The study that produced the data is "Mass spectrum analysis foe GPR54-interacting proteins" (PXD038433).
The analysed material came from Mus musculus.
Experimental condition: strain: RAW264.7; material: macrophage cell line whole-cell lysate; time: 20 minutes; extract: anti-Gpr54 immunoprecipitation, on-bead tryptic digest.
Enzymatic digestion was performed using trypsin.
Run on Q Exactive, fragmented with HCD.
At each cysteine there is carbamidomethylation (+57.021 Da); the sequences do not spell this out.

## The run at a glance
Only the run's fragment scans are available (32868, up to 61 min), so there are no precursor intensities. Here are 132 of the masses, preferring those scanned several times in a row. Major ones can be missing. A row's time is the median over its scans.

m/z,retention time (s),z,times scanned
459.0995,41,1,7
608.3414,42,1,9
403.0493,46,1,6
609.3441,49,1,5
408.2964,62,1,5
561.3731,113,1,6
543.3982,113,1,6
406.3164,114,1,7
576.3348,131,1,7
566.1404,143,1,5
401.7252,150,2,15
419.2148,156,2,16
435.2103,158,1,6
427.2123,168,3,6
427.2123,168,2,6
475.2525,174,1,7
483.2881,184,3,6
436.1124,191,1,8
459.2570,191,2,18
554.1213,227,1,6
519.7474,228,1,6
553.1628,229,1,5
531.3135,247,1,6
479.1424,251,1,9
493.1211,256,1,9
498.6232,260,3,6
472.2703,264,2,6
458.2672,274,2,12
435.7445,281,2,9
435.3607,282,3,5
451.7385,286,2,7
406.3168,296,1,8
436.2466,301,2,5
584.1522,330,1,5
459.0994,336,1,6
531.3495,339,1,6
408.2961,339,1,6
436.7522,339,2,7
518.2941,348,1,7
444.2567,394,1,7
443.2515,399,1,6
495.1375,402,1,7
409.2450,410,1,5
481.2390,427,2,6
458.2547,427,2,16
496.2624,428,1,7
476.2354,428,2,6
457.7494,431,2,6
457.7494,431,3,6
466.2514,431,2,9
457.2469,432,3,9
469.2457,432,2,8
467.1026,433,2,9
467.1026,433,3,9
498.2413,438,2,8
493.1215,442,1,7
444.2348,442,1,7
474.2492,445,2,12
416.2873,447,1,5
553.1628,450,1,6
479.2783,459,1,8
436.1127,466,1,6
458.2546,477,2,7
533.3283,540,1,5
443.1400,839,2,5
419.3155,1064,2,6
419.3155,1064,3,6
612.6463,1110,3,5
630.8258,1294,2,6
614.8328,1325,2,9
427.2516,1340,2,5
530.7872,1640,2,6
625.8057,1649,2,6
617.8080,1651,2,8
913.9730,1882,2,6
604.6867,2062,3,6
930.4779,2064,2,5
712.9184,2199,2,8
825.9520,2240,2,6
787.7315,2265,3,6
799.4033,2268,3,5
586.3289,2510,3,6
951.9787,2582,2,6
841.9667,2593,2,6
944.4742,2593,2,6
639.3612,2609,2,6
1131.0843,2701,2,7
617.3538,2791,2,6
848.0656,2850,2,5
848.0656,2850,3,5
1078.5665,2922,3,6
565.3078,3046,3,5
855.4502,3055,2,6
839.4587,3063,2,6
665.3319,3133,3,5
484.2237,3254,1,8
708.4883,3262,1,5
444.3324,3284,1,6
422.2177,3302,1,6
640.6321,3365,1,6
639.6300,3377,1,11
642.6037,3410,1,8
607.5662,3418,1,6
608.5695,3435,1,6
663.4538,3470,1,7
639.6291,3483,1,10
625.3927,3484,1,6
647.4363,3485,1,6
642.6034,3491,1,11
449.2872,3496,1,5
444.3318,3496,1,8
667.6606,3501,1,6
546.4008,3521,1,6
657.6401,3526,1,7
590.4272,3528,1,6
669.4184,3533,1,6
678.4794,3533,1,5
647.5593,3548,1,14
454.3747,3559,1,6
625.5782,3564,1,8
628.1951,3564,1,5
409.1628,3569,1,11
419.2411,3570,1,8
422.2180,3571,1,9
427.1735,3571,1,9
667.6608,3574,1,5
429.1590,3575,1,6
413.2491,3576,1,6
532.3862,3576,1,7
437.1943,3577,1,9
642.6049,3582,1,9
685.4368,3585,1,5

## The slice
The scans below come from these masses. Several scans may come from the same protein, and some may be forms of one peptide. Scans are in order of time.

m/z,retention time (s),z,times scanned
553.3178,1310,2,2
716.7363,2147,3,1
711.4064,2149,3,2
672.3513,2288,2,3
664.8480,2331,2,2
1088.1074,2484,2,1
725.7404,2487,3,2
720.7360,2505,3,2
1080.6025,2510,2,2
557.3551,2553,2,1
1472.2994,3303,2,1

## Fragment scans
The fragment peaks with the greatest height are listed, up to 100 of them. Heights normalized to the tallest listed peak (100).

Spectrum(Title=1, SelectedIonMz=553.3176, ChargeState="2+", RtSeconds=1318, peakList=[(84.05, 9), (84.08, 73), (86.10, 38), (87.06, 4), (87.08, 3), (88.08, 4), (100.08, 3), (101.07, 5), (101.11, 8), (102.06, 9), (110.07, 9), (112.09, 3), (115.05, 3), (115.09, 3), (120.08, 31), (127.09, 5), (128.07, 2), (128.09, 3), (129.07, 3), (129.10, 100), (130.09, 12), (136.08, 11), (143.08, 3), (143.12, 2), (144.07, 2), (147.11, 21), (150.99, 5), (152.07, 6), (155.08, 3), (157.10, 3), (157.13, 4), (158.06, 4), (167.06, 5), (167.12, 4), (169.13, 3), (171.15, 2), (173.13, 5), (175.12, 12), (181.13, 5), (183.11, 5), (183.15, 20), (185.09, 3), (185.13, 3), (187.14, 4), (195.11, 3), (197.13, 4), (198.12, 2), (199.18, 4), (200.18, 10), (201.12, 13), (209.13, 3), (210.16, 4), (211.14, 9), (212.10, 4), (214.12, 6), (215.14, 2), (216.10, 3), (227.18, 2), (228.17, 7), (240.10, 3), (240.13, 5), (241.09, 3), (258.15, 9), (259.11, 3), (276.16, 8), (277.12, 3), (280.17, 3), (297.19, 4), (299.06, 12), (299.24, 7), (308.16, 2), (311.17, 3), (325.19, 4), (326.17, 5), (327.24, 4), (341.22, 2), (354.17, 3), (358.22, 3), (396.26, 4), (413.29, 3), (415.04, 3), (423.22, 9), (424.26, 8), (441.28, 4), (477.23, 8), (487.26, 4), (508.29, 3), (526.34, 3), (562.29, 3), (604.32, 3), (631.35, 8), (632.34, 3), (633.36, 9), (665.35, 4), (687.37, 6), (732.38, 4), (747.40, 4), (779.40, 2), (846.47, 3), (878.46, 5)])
Annotated peaks: no assignments
Proposed peptides: not identified

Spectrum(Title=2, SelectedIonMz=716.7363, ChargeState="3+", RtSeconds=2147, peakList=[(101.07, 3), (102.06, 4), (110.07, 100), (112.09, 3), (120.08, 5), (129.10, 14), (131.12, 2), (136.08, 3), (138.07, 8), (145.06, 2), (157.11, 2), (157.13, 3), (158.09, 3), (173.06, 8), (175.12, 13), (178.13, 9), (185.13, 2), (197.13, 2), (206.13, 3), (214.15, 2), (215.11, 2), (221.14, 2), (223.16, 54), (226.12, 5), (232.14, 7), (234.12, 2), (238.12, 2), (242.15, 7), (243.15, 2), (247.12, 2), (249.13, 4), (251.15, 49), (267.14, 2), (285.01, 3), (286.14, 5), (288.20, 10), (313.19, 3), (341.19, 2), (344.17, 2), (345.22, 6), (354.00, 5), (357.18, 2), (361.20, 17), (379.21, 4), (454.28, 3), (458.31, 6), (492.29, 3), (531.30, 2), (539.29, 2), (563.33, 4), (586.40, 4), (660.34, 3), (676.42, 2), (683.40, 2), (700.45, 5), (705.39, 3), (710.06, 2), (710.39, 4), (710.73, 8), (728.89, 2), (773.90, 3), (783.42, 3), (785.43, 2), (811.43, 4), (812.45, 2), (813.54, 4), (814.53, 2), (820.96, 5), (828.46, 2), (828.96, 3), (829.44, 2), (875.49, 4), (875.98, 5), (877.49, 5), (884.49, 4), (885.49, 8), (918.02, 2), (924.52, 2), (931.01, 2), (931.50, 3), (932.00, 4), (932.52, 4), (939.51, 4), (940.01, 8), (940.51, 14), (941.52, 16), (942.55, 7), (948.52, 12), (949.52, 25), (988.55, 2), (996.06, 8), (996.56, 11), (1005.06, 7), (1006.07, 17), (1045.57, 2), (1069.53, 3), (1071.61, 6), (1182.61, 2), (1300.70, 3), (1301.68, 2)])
Annotated peaks: no assignments
Proposed peptides: no confident match

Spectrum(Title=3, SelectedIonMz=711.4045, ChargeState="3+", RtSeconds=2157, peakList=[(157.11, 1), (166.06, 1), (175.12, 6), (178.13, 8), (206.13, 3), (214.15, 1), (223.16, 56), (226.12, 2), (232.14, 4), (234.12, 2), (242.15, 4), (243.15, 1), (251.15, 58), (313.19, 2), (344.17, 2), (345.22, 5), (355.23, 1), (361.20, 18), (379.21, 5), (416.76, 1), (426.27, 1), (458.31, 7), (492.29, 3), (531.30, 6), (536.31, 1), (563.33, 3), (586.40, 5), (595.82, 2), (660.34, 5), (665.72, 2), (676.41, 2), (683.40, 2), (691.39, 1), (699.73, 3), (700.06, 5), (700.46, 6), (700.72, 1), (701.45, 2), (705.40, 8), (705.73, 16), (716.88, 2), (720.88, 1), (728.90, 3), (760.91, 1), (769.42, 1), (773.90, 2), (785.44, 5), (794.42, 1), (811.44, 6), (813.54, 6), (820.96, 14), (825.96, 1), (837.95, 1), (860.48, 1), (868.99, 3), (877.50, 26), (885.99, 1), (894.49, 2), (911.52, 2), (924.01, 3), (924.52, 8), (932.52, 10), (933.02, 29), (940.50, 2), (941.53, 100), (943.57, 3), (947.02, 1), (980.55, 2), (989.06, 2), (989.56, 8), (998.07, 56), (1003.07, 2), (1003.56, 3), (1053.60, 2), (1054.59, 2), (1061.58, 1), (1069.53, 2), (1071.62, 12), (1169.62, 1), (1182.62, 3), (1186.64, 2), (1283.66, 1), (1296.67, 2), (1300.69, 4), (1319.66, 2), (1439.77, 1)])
Annotated peaks: y1-H2O at 157.11 | y1 at 175.12 | int. LQ-CO at 214.15 | a2 at 223.16 | y2 at 232.14 | int. LQ at 242.15 | int. NK at 243.15 | b2 at 251.15 | int. QLA at 313.19 | y3 at 345.22 | int. LQL at 355.23 | b3-H2O at 361.20 | b3 at 379.21 | b7++ at 416.76 | int. LQLA at 426.27 | y4 at 458.31 | b4 at 492.29 | b9++ at 531.30 | y9++ at 536.31 | b5 at 563.33 | y5 at 586.40 | b10++ at 595.82 | b11++ at 660.34 | y17+++ at 665.72 | b6 at 676.41 | parent-H2O+++ at 705.40 | parent-NH3+++ at 705.73 | b12++ at 716.88 | y12++ at 728.90 | b13++ at 773.90 | y13++ at 785.44 | y14++ at 820.96 | b14++ at 837.95 | y15-NH3++ at 868.99 | y15++ at 877.50 | b15++ at 894.49 | y16-H2O++ at 932.52 | y16-NH3++ at 933.02 | y16++ at 941.53 | y17-H2O++ at 989.06 | y17-NH3++ at 989.56 | y17++ at 998.07 | y9-H2O at 1053.60 | y9-NH3 at 1054.59 | b9 at 1061.58 | y9 at 1071.62 | y10-NH3 at 1169.62 | y10 at 1186.64 | y11-NH3 at 1283.66 | y11 at 1300.69 | b11 at 1319.66 | y12-NH3 at 1439.77
Proposed peptides:
#1 HLQLAIRNDEELNKLLGR - 0.99

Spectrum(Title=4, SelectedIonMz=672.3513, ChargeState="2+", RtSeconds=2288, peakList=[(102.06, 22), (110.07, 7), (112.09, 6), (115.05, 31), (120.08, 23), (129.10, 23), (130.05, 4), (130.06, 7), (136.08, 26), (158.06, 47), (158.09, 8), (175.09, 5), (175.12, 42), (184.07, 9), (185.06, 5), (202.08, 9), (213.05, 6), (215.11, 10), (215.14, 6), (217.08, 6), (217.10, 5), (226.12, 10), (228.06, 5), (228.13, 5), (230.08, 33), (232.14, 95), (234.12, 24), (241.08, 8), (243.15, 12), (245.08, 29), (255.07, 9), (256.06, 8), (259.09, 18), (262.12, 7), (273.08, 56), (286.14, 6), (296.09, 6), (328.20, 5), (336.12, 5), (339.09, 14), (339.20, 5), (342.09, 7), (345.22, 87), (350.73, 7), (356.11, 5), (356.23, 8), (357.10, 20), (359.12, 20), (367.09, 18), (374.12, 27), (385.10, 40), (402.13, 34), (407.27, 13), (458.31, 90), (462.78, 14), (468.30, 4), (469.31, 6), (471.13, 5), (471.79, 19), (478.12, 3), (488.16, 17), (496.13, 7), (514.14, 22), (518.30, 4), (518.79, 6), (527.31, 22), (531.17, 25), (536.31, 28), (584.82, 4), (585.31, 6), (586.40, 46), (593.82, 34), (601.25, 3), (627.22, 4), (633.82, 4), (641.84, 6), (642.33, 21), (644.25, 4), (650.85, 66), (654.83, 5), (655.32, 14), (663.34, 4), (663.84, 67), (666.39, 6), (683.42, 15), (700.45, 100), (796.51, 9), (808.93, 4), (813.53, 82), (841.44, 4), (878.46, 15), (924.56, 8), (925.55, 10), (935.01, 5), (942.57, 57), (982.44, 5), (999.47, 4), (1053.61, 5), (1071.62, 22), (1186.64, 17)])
Relative to scan 3, the neutral mass is about 788.50 Da lighter. Recurring here: scan 3's y1, y2, y3, y4, y5, y9, y9++ and y10. Shifted by that mass: that scan's b9 to 273.08 (b2 here), b11 to 531.17 (b4 here).
Annotated peaks: imm E at 102.06 | imm R-NH3 at 112.09 | a1 at 130.06 | b1 at 158.06 | y1-NH3 at 158.09 | y1 at 175.12 | y2-NH3 at 215.11 | int. LN at 228.13 | y2 at 232.14 | int. EE-H2O at 241.08 | int. NK at 243.15 | int. DE at 245.08 | b2-H2O at 255.07 | b2-NH3 at 256.06 | int. EE at 259.09 | b2 at 273.08 | y3-NH3 at 328.20 | y3 at 345.22 | y6++ at 350.73 | int. DEE-H2O at 356.11 | int. LNK at 356.23 | int. DEE at 374.12 | b3-NH3 at 385.10 | b3 at 402.13 | y7++ at 407.27 | y4 at 458.31 | y8-H2O++ at 462.78 | int. LNKL at 469.31 | y8++ at 471.79 | b4-NH3 at 514.14 | y9-H2O++ at 527.31 | b4 at 531.17 | y9++ at 536.31 | y10-H2O++ at 584.82 | y10-NH3++ at 585.31 | y5 at 586.40 | y10++ at 593.82 | b5-NH3 at 627.22 | b5 at 644.25 | parent-H2O++ at 663.34 | parent-NH3++ at 663.84 | y6-NH3 at 683.42 | y6 at 700.45 | y7-NH3 at 796.51 | y7 at 813.53 | y8-H2O at 924.56 | y8-NH3 at 925.55 | y8 at 942.57 | b8-NH3 at 982.44 | b8 at 999.47 | y9-H2O at 1053.61 | y9 at 1071.62 | y10 at 1186.64
Proposed peptides:
#1 (+43.01)-NDEELNKLLGR - 0.85
#2 something else - 0.15

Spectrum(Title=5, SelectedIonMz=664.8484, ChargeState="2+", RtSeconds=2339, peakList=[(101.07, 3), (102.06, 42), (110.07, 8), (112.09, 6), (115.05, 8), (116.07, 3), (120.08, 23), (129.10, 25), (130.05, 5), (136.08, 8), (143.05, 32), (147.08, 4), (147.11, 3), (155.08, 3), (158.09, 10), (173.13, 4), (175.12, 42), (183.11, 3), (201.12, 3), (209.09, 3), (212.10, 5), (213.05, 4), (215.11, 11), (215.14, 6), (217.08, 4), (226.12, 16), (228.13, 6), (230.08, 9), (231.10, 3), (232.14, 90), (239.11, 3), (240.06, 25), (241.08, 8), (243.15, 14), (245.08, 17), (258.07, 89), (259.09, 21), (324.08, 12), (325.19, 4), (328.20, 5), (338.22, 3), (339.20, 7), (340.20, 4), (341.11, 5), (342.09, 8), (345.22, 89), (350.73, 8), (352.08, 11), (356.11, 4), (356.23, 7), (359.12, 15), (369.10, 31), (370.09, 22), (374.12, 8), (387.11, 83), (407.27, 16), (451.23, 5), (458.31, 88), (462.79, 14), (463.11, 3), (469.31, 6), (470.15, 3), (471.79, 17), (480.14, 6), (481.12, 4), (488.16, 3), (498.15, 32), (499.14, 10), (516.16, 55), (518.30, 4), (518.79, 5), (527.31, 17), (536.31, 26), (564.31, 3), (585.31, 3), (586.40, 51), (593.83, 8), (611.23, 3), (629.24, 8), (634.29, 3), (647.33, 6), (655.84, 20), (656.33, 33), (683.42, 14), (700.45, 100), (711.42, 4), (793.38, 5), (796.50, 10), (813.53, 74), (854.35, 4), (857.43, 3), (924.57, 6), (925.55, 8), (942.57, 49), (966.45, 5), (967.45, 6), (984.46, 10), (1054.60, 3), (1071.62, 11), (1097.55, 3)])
Relative to scan 4, the neutral mass is about 15.01 Da lighter. The peaks in common include that scan's y6++, y7, y7++, y8, y8++, y9, y9++ and y10++. Shifted by that mass: that scan's b1 to 143.05, b2 to 258.07, b3 to 387.11, b4 to 516.16, b5 to 629.24.
Annotated peaks: imm E at 102.06 | imm R-NH3 at 112.09 | a1 at 115.05 | b1 at 143.05 | y1-NH3 at 158.09 | y1 at 175.12 | y2-NH3 at 215.11 | int. DE-CO at 217.08 | int. LN at 228.13 | a2 at 230.08 | int. EE-CO at 231.10 | y2 at 232.14 | b2-H2O at 240.06 | int. EE-H2O at 241.08 | int. NK at 243.15 | int. DE at 245.08 | b2 at 258.07 | int. EE at 259.09 | y3-NH3 at 328.20 | y3 at 345.22 | y6++ at 350.73 | int. DEE-H2O at 356.11 | int. LNK at 356.23 | a3 at 359.12 | b3-H2O at 369.10 | b3-NH3 at 370.09 | int. DEE at 374.12 | b3 at 387.11 | y7++ at 407.27 | y4 at 458.31 | y8-H2O++ at 462.79 | int. LNKL at 469.31 | y8++ at 471.79 | a4 at 488.16 | b4-H2O at 498.15 | b4 at 516.16 | y9-H2O++ at 527.31 | y9++ at 536.31 | y10-NH3++ at 585.31 | y5 at 586.40 | y10++ at 593.83 | b5-H2O at 611.23 | b5 at 629.24 | parent-H2O++ at 655.84 | parent-NH3++ at 656.33 | y6-NH3 at 683.42 | y6 at 700.45 | y7-NH3 at 796.50 | y7 at 813.53 | b7-NH3 at 854.35 | y8-H2O at 924.57 | y8-NH3 at 925.55 | y8 at 942.57 | b8-H2O at 966.45 | b8 at 984.46 | y9 at 1071.62 | b9 at 1097.55
Proposed peptides:
#1 (+27.99)-NDEELNKLLGR - 0.85
#2 something else - 0.15

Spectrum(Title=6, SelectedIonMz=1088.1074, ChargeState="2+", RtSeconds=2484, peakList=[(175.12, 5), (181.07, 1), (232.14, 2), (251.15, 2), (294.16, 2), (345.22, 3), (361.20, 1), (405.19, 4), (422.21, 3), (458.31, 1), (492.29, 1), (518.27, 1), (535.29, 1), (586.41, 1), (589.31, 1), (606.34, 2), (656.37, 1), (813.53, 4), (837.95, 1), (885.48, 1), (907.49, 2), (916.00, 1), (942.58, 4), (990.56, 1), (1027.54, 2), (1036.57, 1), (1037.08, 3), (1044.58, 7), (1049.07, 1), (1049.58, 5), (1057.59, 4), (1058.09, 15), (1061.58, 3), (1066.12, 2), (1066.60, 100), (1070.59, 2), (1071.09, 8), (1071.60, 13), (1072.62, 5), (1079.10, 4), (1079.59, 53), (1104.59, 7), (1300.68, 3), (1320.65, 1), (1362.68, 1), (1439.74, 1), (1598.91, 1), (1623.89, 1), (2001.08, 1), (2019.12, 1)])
Against scan 3, the neutral mass is about 43.01 Da heavier. The peaks in common include that scan's y1, y2, y3, y4, y5 and y11. Shifted by that mass: scan 3's b2 to 294.16, b3 to 422.21, b4 to 535.29, b5 to 606.34, b9 to 1104.59.
Annotated peaks: y1 at 175.12 | b1 at 181.07 | y2 at 232.14 | b2 at 294.16 | y3 at 345.22 | b3-NH3 at 405.19 | b3 at 422.21 | y4 at 458.31 | b4-NH3 at 518.27 | b4 at 535.29 | y5 at 586.41 | b5-NH3 at 589.31 | b5 at 606.34 | y7 at 813.53 | b15-NH3++ at 907.49 | b15++ at 916.00 | y8 at 942.58 | parent-H2O++ at 1079.10 | parent-NH3++ at 1079.59 | b9 at 1104.59 | y11 at 1300.68 | b11 at 1362.68 | y14-NH3 at 1623.89 | b17 at 2001.08
Proposed peptides:
#1 (+43.01)-HLQLAIRNDEELNKLLGR - 0.90

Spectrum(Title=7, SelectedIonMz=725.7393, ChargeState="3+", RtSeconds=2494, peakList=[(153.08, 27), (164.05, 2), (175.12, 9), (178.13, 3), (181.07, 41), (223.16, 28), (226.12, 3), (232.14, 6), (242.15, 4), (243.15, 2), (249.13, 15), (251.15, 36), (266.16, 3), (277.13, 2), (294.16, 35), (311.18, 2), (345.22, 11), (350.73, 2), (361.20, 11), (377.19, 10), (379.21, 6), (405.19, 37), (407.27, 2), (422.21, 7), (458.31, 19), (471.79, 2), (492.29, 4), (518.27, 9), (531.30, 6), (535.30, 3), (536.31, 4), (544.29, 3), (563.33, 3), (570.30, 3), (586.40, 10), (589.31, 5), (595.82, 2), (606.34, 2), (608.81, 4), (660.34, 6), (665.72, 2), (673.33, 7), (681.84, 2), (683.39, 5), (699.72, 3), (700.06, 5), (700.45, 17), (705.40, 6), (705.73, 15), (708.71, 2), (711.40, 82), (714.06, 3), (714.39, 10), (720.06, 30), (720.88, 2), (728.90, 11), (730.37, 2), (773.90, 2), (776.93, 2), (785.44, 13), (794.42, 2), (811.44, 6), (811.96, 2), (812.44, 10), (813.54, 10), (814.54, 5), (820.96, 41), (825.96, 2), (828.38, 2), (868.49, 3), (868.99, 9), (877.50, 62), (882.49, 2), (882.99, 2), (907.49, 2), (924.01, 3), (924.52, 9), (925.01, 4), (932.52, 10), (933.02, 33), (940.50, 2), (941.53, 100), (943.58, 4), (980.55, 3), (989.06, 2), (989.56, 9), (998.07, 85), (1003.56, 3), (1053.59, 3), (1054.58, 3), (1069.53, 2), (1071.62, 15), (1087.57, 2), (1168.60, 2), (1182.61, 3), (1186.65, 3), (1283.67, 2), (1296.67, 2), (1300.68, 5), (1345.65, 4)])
Same neutral mass as scan 6, at another charge and at about the same time. Recurring here: that scan's b4, b5, y1, y2, y3, y4, y5 and y11.
Annotated peaks: a1 at 153.08 | y1 at 175.12 | b1 at 181.07 | y2 at 232.14 | int. LQ at 242.15 | a2 at 266.16 | b2 at 294.16 | y3 at 345.22 | y6++ at 350.73 | b3-NH3 at 405.19 | y7++ at 407.27 | b3 at 422.21 | y4 at 458.31 | y8++ at 471.79 | b4-NH3 at 518.27 | b4 at 535.30 | y9++ at 536.31 | b9-NH3++ at 544.29 | y5 at 586.40 | b5-NH3 at 589.31 | b5 at 606.34 | b10-NH3++ at 608.81 | y17+++ at 665.72 | b11-NH3++ at 673.33 | b11++ at 681.84 | y6 at 700.45 | parent-NH3+++ at 720.06 | y12++ at 728.90 | y13-NH3++ at 776.93 | y13++ at 785.44 | y14-H2O++ at 811.96 | y14-NH3++ at 812.44 | y14++ at 820.96 | y15-H2O++ at 868.49 | y15-NH3++ at 868.99 | y15++ at 877.50 | y16-H2O++ at 932.52 | y16-NH3++ at 933.02 | y16++ at 941.53 | y17-H2O++ at 989.06 | b8 at 989.56 | y17++ at 998.07 | y9-NH3 at 1054.58 | y9 at 1071.62 | b9-NH3 at 1087.57 | y10 at 1186.65 | y11-NH3 at 1283.67 | y11 at 1300.68 | b11-NH3 at 1345.65
Proposed peptides:
#1 (+43.01)-HLQLAIRNDEELNKLLGR - 0.80
#2 something else - 0.20

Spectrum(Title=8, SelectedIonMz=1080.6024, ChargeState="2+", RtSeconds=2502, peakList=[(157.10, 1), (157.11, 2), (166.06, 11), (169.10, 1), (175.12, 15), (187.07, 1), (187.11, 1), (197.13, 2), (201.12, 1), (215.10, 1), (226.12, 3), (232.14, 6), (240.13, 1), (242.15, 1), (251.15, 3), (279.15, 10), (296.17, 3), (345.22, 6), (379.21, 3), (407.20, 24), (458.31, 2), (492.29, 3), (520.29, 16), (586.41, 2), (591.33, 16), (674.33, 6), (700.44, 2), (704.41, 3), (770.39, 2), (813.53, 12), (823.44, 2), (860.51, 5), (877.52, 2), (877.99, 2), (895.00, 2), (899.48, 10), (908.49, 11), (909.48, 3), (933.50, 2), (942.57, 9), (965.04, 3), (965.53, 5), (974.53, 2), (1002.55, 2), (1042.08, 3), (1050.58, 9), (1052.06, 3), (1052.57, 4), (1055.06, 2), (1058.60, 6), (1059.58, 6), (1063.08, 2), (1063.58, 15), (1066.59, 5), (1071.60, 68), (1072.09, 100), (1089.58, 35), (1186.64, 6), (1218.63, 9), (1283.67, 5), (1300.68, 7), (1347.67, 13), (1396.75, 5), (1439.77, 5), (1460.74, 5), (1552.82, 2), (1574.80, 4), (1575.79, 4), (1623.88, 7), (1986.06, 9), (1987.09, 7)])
Relative to scan 3, the neutral mass is about 28.00 Da heavier. Recurring here: that scan's y2, y3, y4, y5, y9, y10, y11 and y15++. Moved by the same mass: scan 3's b2 to 279.15, b3 to 407.20, b4 to 520.29, b5 to 591.33, b6 to 704.41.
Annotated peaks: y1-H2O at 157.11 | b1 at 166.06 | y1 at 175.12 | y2 at 232.14 | int. LQ at 242.15 | a2 at 251.15 | b2 at 279.15 | y3 at 345.22 | a3 at 379.21 | b3 at 407.20 | y4 at 458.31 | a4 at 492.29 | b4 at 520.29 | y5 at 586.41 | b5 at 591.33 | b11++ at 674.33 | y6 at 700.44 | b6 at 704.41 | y7 at 813.53 | b7 at 860.51 | y15++ at 877.52 | b15-H2O++ at 899.48 | b15++ at 908.49 | y8 at 942.57 | b16++ at 965.04 | b16++ M+1 at 965.53 | b8 at 974.53 | y9 at 1071.60 | parent-NH3++ at 1072.09 | b9 at 1089.58 | y10 at 1186.64 | b10 at 1218.63 | y11-NH3 at 1283.67 | y11 at 1300.68 | b11 at 1347.67 | y12-NH3 at 1439.77 | b12 at 1460.74 | y13-NH3 at 1552.82 | b13 at 1574.80 | y14-NH3 at 1623.88 | b17 at 1986.06
Proposed peptides:
#1 (+27.99)-HLQLAIRNDEELNKLLGR - 0.85
#2 something else - 0.15

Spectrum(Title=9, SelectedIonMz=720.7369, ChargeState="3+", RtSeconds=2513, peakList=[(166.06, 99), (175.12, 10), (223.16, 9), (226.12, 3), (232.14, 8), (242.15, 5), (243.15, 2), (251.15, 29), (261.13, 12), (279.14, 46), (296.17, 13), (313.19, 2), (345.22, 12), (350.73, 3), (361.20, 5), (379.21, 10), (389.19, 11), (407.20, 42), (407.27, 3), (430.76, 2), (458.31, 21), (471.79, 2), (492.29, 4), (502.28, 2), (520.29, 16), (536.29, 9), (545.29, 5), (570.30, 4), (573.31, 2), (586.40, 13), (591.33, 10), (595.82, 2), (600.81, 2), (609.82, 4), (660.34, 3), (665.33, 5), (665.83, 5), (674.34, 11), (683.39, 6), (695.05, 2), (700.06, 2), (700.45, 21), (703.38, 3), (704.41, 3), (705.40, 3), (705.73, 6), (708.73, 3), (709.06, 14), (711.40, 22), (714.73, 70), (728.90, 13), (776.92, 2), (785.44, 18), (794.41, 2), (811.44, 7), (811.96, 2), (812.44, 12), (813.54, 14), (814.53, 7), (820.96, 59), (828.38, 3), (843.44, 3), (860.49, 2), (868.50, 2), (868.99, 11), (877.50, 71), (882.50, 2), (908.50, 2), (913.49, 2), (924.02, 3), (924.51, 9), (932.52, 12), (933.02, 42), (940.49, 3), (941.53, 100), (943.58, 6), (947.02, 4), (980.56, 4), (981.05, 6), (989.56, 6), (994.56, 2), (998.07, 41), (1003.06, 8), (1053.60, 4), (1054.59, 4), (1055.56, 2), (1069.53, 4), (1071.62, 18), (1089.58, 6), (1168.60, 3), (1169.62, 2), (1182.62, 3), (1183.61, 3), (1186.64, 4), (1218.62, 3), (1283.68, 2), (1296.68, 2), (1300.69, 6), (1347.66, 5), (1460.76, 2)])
Same neutral mass as scan 8, in a different charge state and at about the same time. Shared peaks include scan 8's y3, y4, y5, y6, y9, y10, y11 and y15++.
Annotated peaks: b1 at 166.06 | y1 at 175.12 | y2 at 232.14 | int. LQ at 242.15 | int. NK at 243.15 | a2 at 251.15 | b2-H2O at 261.13 | b2 at 279.14 | int. QLA at 313.19 | y3 at 345.22 | y6++ at 350.73 | a3 at 379.21 | b3-H2O at 389.19 | b3 at 407.20 | y7++ at 407.27 | b7++ at 430.76 | y4 at 458.31 | y8++ at 471.79 | a4 at 492.29 | b4-H2O at 502.28 | b4 at 520.29 | b9-H2O++ at 536.29 | b9++ at 545.29 | b5-H2O at 573.31 | y5 at 586.40 | b5 at 591.33 | b10-H2O++ at 600.81 | b10++ at 609.82 | b11-H2O++ at 665.33 | b11-H2O++ M+1 at 665.83 | b11++ at 674.34 | y6 at 700.45 | b6 at 704.41 | parent-H2O+++ at 714.73 | y12++ at 728.90 | y13-NH3++ at 776.92 | y13++ at 785.44 | y14-H2O++ at 811.96 | y14-NH3++ at 812.44 | y14++ at 820.96 | b14-NH3++ at 843.44 | y15-H2O++ at 868.50 | y15-NH3++ at 868.99 | y15++ at 877.50 | b15++ at 908.50 | y16-H2O++ at 932.52 | y16-NH3++ at 933.02 | y16++ at 941.53 | y17-NH3++ at 989.56 | y17++ at 998.07 | y9-H2O at 1053.60 | y9-NH3 at 1054.59 | y9 at 1071.62 | b9 at 1089.58 | y10-NH3 at 1169.62 | y10 at 1186.64 | b10 at 1218.62 | y11 at 1300.69 | b11 at 1347.66 | b12 at 1460.76
Proposed peptides:
#1 (+27.99)-HLQLAIRNDEELNKLLGR - 0.90

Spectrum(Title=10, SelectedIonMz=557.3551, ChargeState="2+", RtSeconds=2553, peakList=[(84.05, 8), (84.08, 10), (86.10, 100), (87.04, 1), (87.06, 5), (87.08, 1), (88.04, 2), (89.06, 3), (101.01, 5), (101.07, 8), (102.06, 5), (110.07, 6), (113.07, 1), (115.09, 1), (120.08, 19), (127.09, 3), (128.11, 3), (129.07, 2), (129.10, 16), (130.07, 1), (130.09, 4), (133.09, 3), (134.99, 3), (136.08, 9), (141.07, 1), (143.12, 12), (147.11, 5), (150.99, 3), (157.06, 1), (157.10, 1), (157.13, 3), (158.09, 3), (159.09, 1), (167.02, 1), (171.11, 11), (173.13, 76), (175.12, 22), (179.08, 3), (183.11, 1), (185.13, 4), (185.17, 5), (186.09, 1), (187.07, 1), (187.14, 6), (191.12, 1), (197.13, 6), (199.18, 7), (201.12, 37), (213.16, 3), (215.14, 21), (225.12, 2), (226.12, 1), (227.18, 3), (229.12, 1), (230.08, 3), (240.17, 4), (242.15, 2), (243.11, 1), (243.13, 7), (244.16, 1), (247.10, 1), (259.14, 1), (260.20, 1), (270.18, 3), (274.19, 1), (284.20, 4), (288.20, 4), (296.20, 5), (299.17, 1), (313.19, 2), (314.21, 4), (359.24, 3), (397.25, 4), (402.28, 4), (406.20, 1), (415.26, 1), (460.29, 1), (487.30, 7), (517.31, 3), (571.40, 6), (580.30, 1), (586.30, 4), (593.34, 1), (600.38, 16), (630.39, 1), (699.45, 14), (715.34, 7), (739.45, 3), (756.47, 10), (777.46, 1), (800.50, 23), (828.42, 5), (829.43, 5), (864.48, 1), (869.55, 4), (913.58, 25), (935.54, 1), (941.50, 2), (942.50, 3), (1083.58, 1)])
Annotated peaks: imm Q-NH3 at 84.05 | imm L/I at 86.10 | imm Q at 101.07 | int. AI-CO at 157.13 | y1-NH3 at 158.09 | a2 at 173.13 | y1 at 175.12 | b2-H2O at 183.11 | int. AI at 185.13 | int. VL-CO at 185.17 | int. LT-CO at 187.14 | int. LT-H2O at 197.13 | b2 at 201.12 | int. VL at 213.16 | int. LT at 215.14 | int. IQ at 242.15 | y2 at 288.20 | b3-H2O at 296.20 | int. IQA at 313.19 | b3 at 314.21 | y3 at 359.24 | b4-H2O at 397.25 | b4 at 415.26 | y4 at 487.30 | y5 at 600.38 | y6 at 699.45 | y7 at 800.50 | y8 at 913.58
Proposed peptides:
#1 TVLTVIQAIR - 0.99

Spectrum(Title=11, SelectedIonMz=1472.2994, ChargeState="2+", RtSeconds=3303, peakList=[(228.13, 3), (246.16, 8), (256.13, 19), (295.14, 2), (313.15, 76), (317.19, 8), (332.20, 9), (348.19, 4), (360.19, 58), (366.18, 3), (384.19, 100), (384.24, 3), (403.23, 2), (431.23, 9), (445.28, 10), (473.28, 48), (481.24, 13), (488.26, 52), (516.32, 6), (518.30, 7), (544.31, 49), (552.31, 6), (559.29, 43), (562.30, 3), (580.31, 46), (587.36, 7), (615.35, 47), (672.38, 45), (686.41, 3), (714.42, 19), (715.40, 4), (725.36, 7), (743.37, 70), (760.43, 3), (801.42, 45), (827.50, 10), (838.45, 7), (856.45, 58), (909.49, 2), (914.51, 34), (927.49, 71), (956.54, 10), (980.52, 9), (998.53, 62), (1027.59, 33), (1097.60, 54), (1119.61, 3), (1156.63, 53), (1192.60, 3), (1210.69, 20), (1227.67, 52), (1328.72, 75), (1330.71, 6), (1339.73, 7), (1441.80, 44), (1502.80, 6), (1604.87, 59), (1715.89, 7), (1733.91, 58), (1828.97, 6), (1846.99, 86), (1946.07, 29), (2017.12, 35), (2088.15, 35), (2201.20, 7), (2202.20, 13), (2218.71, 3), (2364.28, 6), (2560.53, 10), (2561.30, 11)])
Annotated peaks: a3 at 228.13 | y2 at 246.16 | b3 at 256.13 | b4-H2O at 295.14 | b4 at 313.15 | y3 at 317.19 | int. YLA at 348.19 | int. PVY at 360.19 | b5-H2O at 366.18 | b5 at 384.19 | y4 at 431.23 | int. PVYL at 473.28 | b6 at 481.24 | y5 at 488.26 | int. PVYLA at 544.31 | a7 at 552.31 | y6 at 559.29 | b7-H2O at 562.30 | b7 at 580.31 | int. PVYLAA at 615.35 | y7 at 672.38 | b8-H2O at 725.36 | b8 at 743.37 | y8 at 801.42 | b9-H2O at 838.45 | b9 at 856.45 | b10-H2O at 909.49 | y9 at 914.51 | b10 at 927.49 | b11-H2O at 980.52 | b11 at 998.53 | y10 at 1027.59 | b12 at 1097.60 | y11 at 1156.63 | b13 at 1210.69 | y12 at 1227.67 | y13 at 1328.72 | b14 at 1339.73 | y14 at 1441.80 | b15 at 1502.80 | y15 at 1604.87 | y16-H2O at 1715.89 | y16 at 1733.91 | y17-H2O at 1828.97 | y17 at 1846.99 | y18 at 1946.07 | y20 at 2088.15 | y21 at 2201.20 | y21 M+1 at 2202.20 | y22 at 2364.28
Proposed peptides:
#1 (+27.99)-VGAGAPVYLAAVLEYLTAEILELAGNAAR - 0.90

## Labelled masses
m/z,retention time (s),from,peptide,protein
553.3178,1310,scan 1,unknown,-
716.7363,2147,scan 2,unknown,-
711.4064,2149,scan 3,HLQLAIRNDEELNKLLGR,H2ac4 (or a close relative)
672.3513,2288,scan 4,(+43.01)-NDEELNKLLGR,H2ac4 (or a close relative)
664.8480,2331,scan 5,(+27.99)-NDEELNKLLGR,H2ac4 (or a close relative)
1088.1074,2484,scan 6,(+43.01)-HLQLAIRNDEELNKLLGR,H2ac4 (or a close relative)
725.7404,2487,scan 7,(+43.01)-HLQLAIRNDEELNKLLGR (uncertain),"H2ac4 (or a close relative), if the peptide is right"
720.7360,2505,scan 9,(+27.99)-HLQLAIRNDEELNKLLGR,H2ac4 (or a close relative)
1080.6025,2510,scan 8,(+27.99)-HLQLAIRNDEELNKLLGR,H2ac4 (or a close relative)
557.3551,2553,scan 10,TVLTVIQAIR,Tbl3
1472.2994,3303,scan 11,(+27.99)-VGAGAPVYLAAVLEYLTAEILELAGNAAR,H2ac4 (or a close relative)

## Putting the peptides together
- Scans 3, 4, 5, 6, 8, 9 and 11: 3 peptides of Histone H2A type 1-B (H2ac4, C0HKE1). These scans cover residues 44-72 and 83-100 of its 130 residues. Each could also come from a close relative. Scan 7 may belong here too.